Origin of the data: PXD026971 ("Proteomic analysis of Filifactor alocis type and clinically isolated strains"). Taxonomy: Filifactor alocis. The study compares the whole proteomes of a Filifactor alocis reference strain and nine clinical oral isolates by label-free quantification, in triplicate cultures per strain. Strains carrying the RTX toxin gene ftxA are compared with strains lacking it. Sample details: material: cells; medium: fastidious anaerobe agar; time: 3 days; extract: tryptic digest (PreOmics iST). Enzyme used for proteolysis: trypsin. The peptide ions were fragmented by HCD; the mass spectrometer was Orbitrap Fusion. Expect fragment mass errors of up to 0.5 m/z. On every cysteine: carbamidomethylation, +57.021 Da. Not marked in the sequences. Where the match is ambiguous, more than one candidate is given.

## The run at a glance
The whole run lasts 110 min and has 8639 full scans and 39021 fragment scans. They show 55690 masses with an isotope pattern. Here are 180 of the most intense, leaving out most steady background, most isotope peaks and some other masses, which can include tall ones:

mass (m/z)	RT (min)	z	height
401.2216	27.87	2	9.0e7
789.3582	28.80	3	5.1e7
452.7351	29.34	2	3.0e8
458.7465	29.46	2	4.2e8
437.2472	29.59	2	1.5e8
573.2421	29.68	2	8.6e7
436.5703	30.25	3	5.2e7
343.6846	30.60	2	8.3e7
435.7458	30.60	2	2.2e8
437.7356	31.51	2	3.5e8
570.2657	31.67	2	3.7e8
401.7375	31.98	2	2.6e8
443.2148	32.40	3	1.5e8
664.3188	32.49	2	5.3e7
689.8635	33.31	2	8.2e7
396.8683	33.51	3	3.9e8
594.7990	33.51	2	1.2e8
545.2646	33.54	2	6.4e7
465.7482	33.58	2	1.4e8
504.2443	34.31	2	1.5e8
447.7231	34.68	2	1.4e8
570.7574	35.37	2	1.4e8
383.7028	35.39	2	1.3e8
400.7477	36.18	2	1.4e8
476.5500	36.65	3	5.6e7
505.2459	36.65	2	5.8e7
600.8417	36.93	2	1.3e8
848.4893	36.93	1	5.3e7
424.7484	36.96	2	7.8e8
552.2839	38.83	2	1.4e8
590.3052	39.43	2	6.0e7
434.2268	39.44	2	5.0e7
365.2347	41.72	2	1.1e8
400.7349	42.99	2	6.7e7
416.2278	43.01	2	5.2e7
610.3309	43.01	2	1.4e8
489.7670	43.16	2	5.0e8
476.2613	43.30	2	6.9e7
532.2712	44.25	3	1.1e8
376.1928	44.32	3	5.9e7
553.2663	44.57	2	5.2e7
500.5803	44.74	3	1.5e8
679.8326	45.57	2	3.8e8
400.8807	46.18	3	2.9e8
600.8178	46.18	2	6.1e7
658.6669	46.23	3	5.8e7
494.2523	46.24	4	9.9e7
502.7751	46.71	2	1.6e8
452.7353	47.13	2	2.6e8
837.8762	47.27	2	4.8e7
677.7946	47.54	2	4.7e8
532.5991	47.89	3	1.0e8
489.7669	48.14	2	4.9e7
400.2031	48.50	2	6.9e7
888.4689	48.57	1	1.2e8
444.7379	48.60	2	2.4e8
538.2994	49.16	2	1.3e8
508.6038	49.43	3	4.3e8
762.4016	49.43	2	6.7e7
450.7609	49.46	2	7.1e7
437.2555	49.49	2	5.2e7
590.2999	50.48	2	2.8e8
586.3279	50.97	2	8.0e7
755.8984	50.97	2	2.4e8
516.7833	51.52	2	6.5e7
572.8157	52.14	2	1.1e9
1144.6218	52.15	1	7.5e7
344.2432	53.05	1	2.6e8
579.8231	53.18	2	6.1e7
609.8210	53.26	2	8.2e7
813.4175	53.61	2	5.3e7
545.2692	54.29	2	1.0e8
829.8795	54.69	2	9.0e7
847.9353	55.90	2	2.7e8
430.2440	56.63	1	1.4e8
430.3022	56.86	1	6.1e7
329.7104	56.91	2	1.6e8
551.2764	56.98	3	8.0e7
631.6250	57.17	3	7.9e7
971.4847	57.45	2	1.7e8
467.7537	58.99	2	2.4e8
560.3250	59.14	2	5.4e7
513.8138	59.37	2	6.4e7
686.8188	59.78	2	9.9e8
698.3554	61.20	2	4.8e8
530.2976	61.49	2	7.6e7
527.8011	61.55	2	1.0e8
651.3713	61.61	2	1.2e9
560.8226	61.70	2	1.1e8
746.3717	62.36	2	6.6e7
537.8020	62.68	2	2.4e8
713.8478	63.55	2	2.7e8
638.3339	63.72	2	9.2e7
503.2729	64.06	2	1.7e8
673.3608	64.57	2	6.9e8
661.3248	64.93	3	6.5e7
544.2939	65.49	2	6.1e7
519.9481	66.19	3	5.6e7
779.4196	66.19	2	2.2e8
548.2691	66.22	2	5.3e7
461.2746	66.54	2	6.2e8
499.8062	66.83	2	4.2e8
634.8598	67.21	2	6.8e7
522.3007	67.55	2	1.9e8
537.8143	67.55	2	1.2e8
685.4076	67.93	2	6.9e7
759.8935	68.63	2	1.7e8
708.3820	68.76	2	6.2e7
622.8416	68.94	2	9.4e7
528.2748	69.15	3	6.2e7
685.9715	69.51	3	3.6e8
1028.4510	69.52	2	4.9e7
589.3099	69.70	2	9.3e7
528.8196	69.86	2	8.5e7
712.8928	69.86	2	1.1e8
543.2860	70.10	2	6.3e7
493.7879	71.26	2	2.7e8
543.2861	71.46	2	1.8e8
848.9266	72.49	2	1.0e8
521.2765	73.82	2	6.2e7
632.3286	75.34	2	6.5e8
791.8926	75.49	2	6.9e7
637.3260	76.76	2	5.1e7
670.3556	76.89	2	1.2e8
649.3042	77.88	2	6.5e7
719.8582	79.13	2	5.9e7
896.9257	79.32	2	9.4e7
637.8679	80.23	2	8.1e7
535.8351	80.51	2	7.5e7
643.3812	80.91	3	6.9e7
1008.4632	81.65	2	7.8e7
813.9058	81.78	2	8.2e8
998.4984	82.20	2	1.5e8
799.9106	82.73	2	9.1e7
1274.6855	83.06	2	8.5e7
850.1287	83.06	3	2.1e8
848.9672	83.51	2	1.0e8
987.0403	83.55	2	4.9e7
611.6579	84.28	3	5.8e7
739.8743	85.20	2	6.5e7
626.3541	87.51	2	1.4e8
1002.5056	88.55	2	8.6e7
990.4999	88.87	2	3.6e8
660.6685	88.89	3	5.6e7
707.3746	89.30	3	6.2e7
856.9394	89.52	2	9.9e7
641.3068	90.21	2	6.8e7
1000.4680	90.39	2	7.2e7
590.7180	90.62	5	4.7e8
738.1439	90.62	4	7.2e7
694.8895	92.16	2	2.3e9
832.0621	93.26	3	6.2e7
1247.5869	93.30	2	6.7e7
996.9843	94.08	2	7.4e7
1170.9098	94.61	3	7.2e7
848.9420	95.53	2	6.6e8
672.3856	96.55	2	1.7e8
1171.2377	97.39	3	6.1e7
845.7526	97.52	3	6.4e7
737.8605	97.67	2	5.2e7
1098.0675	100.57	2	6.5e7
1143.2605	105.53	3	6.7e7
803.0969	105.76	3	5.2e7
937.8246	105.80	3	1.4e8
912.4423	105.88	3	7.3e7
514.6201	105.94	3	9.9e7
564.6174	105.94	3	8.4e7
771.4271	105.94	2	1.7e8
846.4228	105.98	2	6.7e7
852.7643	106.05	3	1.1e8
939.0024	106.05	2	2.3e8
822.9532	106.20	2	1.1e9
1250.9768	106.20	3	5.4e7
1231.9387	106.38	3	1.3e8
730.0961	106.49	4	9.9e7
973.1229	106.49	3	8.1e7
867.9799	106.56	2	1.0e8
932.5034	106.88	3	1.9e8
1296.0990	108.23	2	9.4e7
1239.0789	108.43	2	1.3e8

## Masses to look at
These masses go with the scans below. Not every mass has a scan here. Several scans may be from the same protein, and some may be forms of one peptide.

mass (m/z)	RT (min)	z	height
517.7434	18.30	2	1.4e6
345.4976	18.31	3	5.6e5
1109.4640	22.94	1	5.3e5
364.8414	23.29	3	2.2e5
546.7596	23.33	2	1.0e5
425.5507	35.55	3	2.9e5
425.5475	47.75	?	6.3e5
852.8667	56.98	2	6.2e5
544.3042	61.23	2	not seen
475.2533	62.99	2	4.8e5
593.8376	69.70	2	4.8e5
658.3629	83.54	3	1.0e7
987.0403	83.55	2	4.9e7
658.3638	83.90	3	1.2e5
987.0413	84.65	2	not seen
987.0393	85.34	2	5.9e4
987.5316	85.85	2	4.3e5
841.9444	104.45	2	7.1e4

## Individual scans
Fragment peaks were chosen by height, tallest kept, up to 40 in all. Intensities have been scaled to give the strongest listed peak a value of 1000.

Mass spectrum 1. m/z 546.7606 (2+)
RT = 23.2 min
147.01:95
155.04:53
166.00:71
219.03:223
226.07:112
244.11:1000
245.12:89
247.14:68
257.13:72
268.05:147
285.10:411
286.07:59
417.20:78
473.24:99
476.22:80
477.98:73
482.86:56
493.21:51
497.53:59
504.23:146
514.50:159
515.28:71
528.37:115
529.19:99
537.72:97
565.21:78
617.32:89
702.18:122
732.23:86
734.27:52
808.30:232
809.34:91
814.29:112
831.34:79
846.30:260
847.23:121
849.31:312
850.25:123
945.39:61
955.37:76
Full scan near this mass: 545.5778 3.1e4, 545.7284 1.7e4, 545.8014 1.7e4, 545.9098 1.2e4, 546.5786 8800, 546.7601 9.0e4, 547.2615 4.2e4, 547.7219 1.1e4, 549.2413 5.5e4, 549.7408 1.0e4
Peptide call: FHGTGAYDPK (very high)
Source protein: 1-deoxy-D-xylulose-5-phosphate synthase (dxs, D6GQF0)
Peaks accounted for: 244.11 y2+ | 285.10 b2+ | 849.31 b8+ | 808.30 y8+ | 268.05 b2-NH3+ | 504.23 y4-H2O+ | 850.25 b8+ isotope | 226.07 y2-H2O+ | 473.24 y9++ | 537.72 parent-H2O++ | 147.01 y1+ | 809.34 y8+ isotope | 831.34 b8-H2O+ | 257.13 a2+ | 945.39 y9+

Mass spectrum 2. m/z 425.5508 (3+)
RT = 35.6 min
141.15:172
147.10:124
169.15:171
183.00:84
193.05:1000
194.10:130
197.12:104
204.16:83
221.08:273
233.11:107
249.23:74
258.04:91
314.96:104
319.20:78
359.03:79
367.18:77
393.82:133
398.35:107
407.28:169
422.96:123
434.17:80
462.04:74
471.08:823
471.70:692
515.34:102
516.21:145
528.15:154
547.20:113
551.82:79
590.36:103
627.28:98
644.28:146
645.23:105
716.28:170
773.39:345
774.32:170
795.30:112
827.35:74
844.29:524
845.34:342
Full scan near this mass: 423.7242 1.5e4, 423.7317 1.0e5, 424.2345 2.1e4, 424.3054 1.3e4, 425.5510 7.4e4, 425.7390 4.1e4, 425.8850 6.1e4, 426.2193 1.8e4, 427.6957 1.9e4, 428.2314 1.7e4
Peptide call: GYLPAEERPDK (very high)
Source protein: 1-deoxy-D-xylulose-5-phosphate synthase (dxs, D6GQF0)
Peaks accounted for: 193.05 a2+ | 471.08 y8++ | 844.29 y7+ | 773.39 y6+ | 845.34 y7+ isotope | 221.08 b2+ | 774.32 y6+ isotope | 528.15 y9++ | 644.28 y5+ | 147.10 y1+ | 422.96 y7++ | 515.34 y4+ | 627.28 y5-NH3+ | 359.03 y3+ | 827.35 y7-NH3+

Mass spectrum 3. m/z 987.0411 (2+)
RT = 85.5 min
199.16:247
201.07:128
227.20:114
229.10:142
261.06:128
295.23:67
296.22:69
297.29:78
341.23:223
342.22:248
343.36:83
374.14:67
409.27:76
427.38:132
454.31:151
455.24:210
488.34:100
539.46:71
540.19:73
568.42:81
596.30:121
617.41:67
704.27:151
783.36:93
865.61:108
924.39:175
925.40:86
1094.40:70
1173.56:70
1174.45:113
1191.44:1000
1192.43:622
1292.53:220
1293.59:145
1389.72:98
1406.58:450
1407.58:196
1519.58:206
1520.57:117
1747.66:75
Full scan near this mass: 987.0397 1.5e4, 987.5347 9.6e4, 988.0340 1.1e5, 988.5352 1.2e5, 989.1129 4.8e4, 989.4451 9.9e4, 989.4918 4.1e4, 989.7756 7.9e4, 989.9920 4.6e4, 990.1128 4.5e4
Peptide call: LINLINTPGLGYSENLNK (very high)
Source protein: Glutaconate CoA-transferase subunit A (gctA, D6GTN1)
Peaks accounted for: 1191.44 y11+ | 1192.43 y11+ isotope | 1406.58 y13+ | 199.16 a2+ | 341.23 b3+ | 1292.53 y12+ | 1519.58 y14+ | 1407.58 y13+ isotope | 924.39 y8+ | 454.31 b4+ | 704.27 y6+ | 1293.59 y12+ isotope | 261.06 y2+ | 596.30 y11++ | 1520.57 y14+ isotope | 227.20 b2+ | 1174.45 y11-NH3+ | 488.34 y4+ | 1389.72 y13-NH3+ | 925.40 y8+ isotope | 539.46 a5+ | 1094.40 y10+ | 1173.56 y11-H2O+ | 617.41 y5+ | 374.14 y3+

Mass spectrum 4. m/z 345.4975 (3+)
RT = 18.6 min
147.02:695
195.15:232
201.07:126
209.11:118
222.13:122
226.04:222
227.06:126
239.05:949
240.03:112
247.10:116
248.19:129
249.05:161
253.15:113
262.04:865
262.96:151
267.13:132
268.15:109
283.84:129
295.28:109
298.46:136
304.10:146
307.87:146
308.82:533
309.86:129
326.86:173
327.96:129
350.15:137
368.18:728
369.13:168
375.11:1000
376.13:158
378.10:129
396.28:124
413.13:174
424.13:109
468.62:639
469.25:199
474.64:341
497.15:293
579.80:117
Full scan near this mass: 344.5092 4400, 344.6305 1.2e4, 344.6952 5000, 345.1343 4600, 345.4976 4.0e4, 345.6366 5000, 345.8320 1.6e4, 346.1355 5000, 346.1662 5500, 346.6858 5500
Peptide call: THEEYLDK (very high)
Source protein: Glutaconate CoA-transferase subunit A (gctA, D6GTN1)
Peaks accounted for: 375.11 y3+ | 239.05 b2+ | 262.04 y2+ | 368.18 b3+ | 147.02 y1+ | 497.15 b4+ | 369.13 b3+ isotope | 249.05 b4++ | 376.13 y3+ isotope

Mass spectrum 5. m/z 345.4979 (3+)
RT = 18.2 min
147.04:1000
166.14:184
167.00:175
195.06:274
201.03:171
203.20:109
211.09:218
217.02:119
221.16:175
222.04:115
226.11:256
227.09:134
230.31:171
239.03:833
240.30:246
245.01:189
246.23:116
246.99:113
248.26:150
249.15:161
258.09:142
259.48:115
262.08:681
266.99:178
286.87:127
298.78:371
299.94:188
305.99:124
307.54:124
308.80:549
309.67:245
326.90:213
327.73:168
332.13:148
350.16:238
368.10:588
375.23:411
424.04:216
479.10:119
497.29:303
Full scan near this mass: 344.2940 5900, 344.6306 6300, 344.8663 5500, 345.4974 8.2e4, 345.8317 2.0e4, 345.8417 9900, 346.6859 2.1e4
Same precursor as scan 4 and at about the same time. The peaks in common include that scan's b2+, b3+, b4+, b4++, y1+, y2+ and y3+.
Peptide call: THEEYLDK (very high)
Source protein: Glutaconate CoA-transferase subunit A (gctA, D6GTN1)
Peaks accounted for: 147.04 y1+ | 239.03 b2+ | 262.08 y2+ | 368.10 b3+ | 375.23 y3+ | 497.29 b4+ | 211.09 a2+ | 249.15 b4++

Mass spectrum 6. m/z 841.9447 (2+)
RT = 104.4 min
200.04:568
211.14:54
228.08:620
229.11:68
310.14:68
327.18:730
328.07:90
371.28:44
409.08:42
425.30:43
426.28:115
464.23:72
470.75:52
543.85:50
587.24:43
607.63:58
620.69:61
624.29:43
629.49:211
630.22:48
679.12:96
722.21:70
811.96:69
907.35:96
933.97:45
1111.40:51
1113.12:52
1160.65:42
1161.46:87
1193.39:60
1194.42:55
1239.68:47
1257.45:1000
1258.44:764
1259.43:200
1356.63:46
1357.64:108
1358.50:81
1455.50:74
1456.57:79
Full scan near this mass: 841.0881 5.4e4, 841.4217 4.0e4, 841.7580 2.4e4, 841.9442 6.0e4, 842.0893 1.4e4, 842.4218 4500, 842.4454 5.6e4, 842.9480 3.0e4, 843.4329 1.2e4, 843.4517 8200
Peptide call: NLVVPGSFFEELGFK (high)
Source protein: 1-deoxy-D-xylulose-5-phosphate synthase (dxs, D6GQF0)
Peaks accounted for: 1257.45 y11+ | 1258.44 y11+ isotope | 327.18 b3+ | 228.08 b2+ | 200.04 a2+ | 629.49 y11++ | 426.28 b4+ | 679.12 y12++ | 464.23 y4+ | 722.21 y6+ | 310.14 b3-NH3+ | 211.14 b2-NH3+ | 1239.68 y11-H2O+ | 1356.63 y12+ | 409.08 b4-NH3+ | 1160.65 y10+

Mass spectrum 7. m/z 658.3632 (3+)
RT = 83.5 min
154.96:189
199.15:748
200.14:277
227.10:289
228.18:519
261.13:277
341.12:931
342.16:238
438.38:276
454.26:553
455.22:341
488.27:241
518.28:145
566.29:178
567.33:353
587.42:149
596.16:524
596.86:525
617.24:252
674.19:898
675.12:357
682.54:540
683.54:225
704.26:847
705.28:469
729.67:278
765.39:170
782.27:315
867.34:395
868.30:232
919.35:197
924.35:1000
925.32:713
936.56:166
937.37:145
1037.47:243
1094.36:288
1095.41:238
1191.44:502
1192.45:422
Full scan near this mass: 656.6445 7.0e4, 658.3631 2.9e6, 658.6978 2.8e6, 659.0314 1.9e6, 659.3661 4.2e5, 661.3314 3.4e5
Same neutral mass as scan 3, in a different charge state, but 2 min earlier. Shared peaks include scan 3's y2+, y4+, y5+, y6+, y8+, y10+, y11+ and y11++.
Peptide call: LINLINTPGLGYSENLNK (very high)
Source protein: Glutaconate CoA-transferase subunit A (gctA, D6GTN1)
Peaks accounted for: 924.35 y8+ | 341.12 b3+ | 704.26 y6+ | 199.15 a2+ | 925.32 y8+ isotope | 454.26 b4+ | 596.16 y11++ | 1191.44 y11+ | 705.28 y6+ isotope | 1192.45 y11+ isotope | 867.34 y7+ | 567.33 b5+ | 782.27 b7+ | 227.10 b2+ | 1094.36 y10+ | 261.13 y2+ | 617.24 y5+ | 1037.47 y9+ | 488.27 y4+ | 1095.41 y10+ isotope | 868.30 y7+ isotope | 765.39 b7-NH3+ | 936.56 b9+ | 587.42 y11-H2O++

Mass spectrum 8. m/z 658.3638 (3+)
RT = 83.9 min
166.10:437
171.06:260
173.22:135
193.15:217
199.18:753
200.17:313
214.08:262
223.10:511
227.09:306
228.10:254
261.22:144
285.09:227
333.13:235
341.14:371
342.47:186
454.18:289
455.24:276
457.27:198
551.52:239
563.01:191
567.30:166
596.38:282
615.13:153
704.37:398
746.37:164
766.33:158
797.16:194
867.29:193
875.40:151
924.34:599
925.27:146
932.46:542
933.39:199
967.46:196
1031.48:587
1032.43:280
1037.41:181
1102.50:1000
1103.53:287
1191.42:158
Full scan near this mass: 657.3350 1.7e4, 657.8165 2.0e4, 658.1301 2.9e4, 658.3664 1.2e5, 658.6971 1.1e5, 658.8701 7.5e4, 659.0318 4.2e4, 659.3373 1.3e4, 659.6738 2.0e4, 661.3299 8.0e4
The same precursor as scan 7 and at about the same time. The peaks in common include that scan's b5+, y2+, y6+, y7+, y8+, y9+, y11+ and y11++.
Peptide call: LINLINTPGLGYSENLNK (very high)
Source protein: Glutaconate CoA-transferase subunit A (gctA, D6GTN1)
Peaks accounted for: 199.18 a2+ | 924.34 y8+ | 704.37 y6+ | 341.14 b3+ | 227.09 b2+ | 454.18 b4+ | 596.38 y11++ | 171.06 b3++ | 867.29 y7+ | 1037.41 y9+ | 567.30 b5+ | 1191.42 y11+ | 925.27 y8+ isotope | 261.22 y2+

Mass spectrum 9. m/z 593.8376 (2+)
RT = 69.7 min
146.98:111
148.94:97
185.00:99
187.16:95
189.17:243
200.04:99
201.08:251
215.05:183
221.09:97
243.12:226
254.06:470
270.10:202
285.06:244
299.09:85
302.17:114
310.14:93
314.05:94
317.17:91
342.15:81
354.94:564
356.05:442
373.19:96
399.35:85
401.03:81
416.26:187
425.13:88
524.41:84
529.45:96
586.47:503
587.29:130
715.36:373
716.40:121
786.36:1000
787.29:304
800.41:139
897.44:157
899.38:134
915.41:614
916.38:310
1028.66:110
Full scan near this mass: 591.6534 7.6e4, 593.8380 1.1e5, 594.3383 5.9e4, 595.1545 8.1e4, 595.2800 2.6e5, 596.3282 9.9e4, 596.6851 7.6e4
Peptide call: not identified

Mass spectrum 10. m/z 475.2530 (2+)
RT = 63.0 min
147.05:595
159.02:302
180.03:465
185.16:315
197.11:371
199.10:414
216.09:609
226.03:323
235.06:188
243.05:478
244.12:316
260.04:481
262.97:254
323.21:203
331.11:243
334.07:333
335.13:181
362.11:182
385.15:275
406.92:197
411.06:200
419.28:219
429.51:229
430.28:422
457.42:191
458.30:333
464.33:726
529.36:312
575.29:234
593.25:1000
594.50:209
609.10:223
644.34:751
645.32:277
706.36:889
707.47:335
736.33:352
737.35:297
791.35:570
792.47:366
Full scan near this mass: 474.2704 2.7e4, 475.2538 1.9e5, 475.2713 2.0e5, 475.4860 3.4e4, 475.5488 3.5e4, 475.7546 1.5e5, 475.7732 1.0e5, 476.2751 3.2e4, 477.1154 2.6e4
Peptide call: NELEGFLK (high)
Source protein: 1-deoxy-D-xylulose-5-phosphate synthase (dxs, D6GQF0)
Peaks accounted for: 593.25 y5+ | 706.36 y6+ | 464.33 y4+ | 216.09 a2+ | 147.05 y1+ | 260.04 y2+ | 707.47 y6+ isotope | 226.03 b2-H2O+ | 575.29 y5-H2O+

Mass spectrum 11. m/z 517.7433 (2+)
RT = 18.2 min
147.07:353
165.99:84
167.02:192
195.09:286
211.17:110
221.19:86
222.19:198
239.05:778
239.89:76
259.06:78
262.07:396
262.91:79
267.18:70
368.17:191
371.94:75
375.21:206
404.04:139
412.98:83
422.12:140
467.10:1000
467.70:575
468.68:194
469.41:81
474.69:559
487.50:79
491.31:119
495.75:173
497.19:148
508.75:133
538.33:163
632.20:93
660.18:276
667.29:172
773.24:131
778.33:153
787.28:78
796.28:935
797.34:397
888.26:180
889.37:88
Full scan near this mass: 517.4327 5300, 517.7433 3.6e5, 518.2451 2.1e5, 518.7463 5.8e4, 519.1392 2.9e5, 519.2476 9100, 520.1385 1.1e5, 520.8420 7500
Same neutral mass as scan 5, in a different charge state and at about the same time. Recurring here: scan 5's b2+, b3+, b4+, y1+, y2+ and y3+.
Peptide call: THEEYLDK (very high)
Source protein: Glutaconate CoA-transferase subunit A (gctA, D6GTN1)
Peaks accounted for: 467.10 y7++ | 796.28 y6+ | 239.05 b2+ | 797.34 y6+ isotope | 262.07 y2+ | 147.07 y1+ | 660.18 b5+ | 375.21 y3+ | 368.17 b3+ | 888.26 b7+ | 667.29 y5+ | 538.33 y4+ | 778.33 y6-H2O+ | 497.19 b4+ | 508.75 parent-H2O++ | 773.24 b6+ | 211.17 a2+ | 632.20 a5+ | 889.37 b7+ isotope | 221.19 b2-H2O+

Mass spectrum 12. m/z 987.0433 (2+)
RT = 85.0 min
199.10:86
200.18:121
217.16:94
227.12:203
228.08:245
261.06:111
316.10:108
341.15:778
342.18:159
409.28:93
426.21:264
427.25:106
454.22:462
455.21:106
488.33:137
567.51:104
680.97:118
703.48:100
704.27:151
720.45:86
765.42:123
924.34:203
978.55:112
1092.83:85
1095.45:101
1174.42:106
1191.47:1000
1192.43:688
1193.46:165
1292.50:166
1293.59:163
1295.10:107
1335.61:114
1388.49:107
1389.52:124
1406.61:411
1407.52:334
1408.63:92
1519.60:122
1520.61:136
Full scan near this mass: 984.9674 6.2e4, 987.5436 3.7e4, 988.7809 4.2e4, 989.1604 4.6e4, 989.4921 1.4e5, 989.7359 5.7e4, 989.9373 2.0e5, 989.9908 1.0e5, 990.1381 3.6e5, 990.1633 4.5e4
Same neutral mass as scan 8, in a different charge state. Recurring here: scan 8's b2+, b3+, b4+, y2+, y6+, y8+ and y11+.
Peptide call: LINLINTPGLGYSENLNK (very high)
Source protein: Glutaconate CoA-transferase subunit A (gctA, D6GTN1)
Peaks accounted for: 1191.47 y11+ | 341.15 b3+ | 1192.43 y11+ isotope | 454.22 b4+ | 1406.61 y13+ | 1407.52 y13+ isotope | 426.21 a4+ | 227.12 b2+ | 924.34 y8+ | 1292.50 y12+ | 1293.59 y12+ isotope | 704.27 y6+ | 488.33 y4+ | 1520.61 y14+ isotope | 1389.52 y13-NH3+ | 765.42 b7-NH3+ | 1519.60 y14+ | 261.06 y2+ | 1174.42 y11-NH3+ | 455.21 b4+ isotope | 199.10 a2+

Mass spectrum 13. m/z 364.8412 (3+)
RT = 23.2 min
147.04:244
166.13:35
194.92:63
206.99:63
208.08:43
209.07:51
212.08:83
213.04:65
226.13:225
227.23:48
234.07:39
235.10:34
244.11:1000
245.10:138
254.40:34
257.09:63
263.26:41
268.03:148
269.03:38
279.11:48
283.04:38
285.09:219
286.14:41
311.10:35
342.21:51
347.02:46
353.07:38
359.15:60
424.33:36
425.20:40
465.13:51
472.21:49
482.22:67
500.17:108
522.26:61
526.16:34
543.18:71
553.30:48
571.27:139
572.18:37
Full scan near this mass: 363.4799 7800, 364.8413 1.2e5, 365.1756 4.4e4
Same neutral mass as scan 1, in a different charge state and at about the same time. Recurring here: that scan's b2+, y1+ and y2+.
Peptide call: FHGTGAYDPK (very high)
Source protein: 1-deoxy-D-xylulose-5-phosphate synthase (dxs, D6GQF0)
Peaks accounted for: 244.11 y2+ | 147.04 y1+ | 226.13 y2-H2O+ | 285.09 b2+ | 268.03 b2-NH3+ | 571.27 b6+ | 500.17 b5+ | 482.22 b5-H2O+ | 257.09 a2+ | 522.26 y4+ | 572.18 b6+ isotope

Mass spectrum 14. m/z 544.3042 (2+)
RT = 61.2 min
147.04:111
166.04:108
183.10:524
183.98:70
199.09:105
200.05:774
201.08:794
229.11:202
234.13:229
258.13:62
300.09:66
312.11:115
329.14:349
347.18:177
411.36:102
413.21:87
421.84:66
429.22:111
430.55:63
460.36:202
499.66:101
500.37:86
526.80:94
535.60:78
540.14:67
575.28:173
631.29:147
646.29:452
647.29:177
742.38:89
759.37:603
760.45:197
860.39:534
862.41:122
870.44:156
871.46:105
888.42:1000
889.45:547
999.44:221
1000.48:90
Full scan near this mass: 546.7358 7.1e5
Peptide call: AQEIADILSK (very high)
Source protein: Redox-sensing transcriptional repressor Rex (rex, D6GQ05)
Peaks accounted for: 888.42 y8+ | 200.05 b2+ | 759.37 y7+ | 889.45 y8+ isotope | 183.10 b2-NH3+ | 646.29 y6+ | 329.14 b3+ | 234.13 y2+ | 999.44 y9-NH3+ | 460.36 y4+ | 760.45 y7+ isotope | 347.18 y3+ | 647.29 y6+ isotope | 575.28 y5+ | 870.44 y8-H2O+ | 312.11 b3-NH3+ | 147.04 y1+ | 1000.48 y9-NH3+ isotope | 742.38 y7-NH3+

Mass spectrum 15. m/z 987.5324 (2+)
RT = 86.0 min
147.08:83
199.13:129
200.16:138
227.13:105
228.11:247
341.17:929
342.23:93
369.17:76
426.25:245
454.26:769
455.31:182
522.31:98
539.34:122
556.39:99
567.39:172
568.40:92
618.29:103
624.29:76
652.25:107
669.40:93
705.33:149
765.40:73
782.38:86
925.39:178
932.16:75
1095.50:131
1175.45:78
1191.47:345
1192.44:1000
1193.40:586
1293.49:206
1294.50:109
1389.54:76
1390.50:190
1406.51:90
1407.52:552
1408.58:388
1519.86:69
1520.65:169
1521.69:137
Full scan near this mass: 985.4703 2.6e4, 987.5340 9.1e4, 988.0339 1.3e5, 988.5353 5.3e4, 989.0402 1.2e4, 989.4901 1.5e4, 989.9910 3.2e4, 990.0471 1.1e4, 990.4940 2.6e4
Against scan 12, this peptide measures about 0.98 Da heavier. Shared peaks include scan 12's b2+, b3+ and b4+.
Peptide call: LINLINTPGLGYSENLN(deam)K (moderate); LINLINTPGLGYSEN(deam)LNK (very low)
The doubt is over which residue is modified.
Source protein: Glutaconate CoA-transferase subunit A (gctA, D6GTN1)
Peaks accounted for, assuming the first: 1192.44 y11+ | 341.17 b3+ | 454.26 b4+ | 1193.40 y11+ isotope | 1407.52 y13+ | 1408.58 y13+ isotope | 426.25 a4+ | 1293.49 y12+ | 455.31 b4+ isotope | 925.39 y8+ | 567.39 b5+ | 1520.65 y14+ | 705.33 y6+ | 1521.69 y14+ isotope | 1095.50 y10+ | 199.13 a2+ | 539.34 a5+ | 1294.50 y12+ isotope | 227.13 b2+ | 618.29 y5+ | 782.38 b7+ | 147.08 y1+ | 1175.45 y11-NH3+ | 1389.54 y13-H2O+ | 765.40 b7-NH3+

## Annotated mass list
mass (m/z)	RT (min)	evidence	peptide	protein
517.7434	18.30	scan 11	THEEYLDK	gctA
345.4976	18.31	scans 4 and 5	THEEYLDK	gctA
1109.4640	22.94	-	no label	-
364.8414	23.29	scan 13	FHGTGAYDPK	dxs
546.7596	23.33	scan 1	FHGTGAYDPK	dxs
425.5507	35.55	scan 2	GYLPAEERPDK	dxs
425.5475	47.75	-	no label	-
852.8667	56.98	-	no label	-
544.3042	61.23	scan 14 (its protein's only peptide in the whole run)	AQEIADILSK	rex (rests on one peptide)
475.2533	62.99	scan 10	NELEGFLK	dxs
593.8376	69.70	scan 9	no label	-
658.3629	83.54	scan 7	LINLINTPGLGYSENLNK	gctA
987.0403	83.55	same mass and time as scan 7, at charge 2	LINLINTPGLGYSENLNK	gctA
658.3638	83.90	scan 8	LINLINTPGLGYSENLNK	gctA
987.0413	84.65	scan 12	LINLINTPGLGYSENLNK	gctA
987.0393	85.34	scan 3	LINLINTPGLGYSENLNK	gctA
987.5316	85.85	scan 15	LINLINTPGLGYSENLN(deam)K (site uncertain)	gctA
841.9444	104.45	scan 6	NLVVPGSFFEELGFK	dxs

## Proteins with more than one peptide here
- Scans 1, 2, 6, 10 and 13: 4 peptides of 1-deoxy-D-xylulose-5-phosphate synthase (dxs, D6GQF0). These scans cover residues 202-209, 231-245 and 283-303 of its 623 residues.
- Scans 3, 4, 5, 7, 8, 11, 12 and 15: 2 peptides of Glutaconate CoA-transferase subunit A (gctA, D6GTN1). These scans cover residues 287-294 and 300-317 of its 317 residues.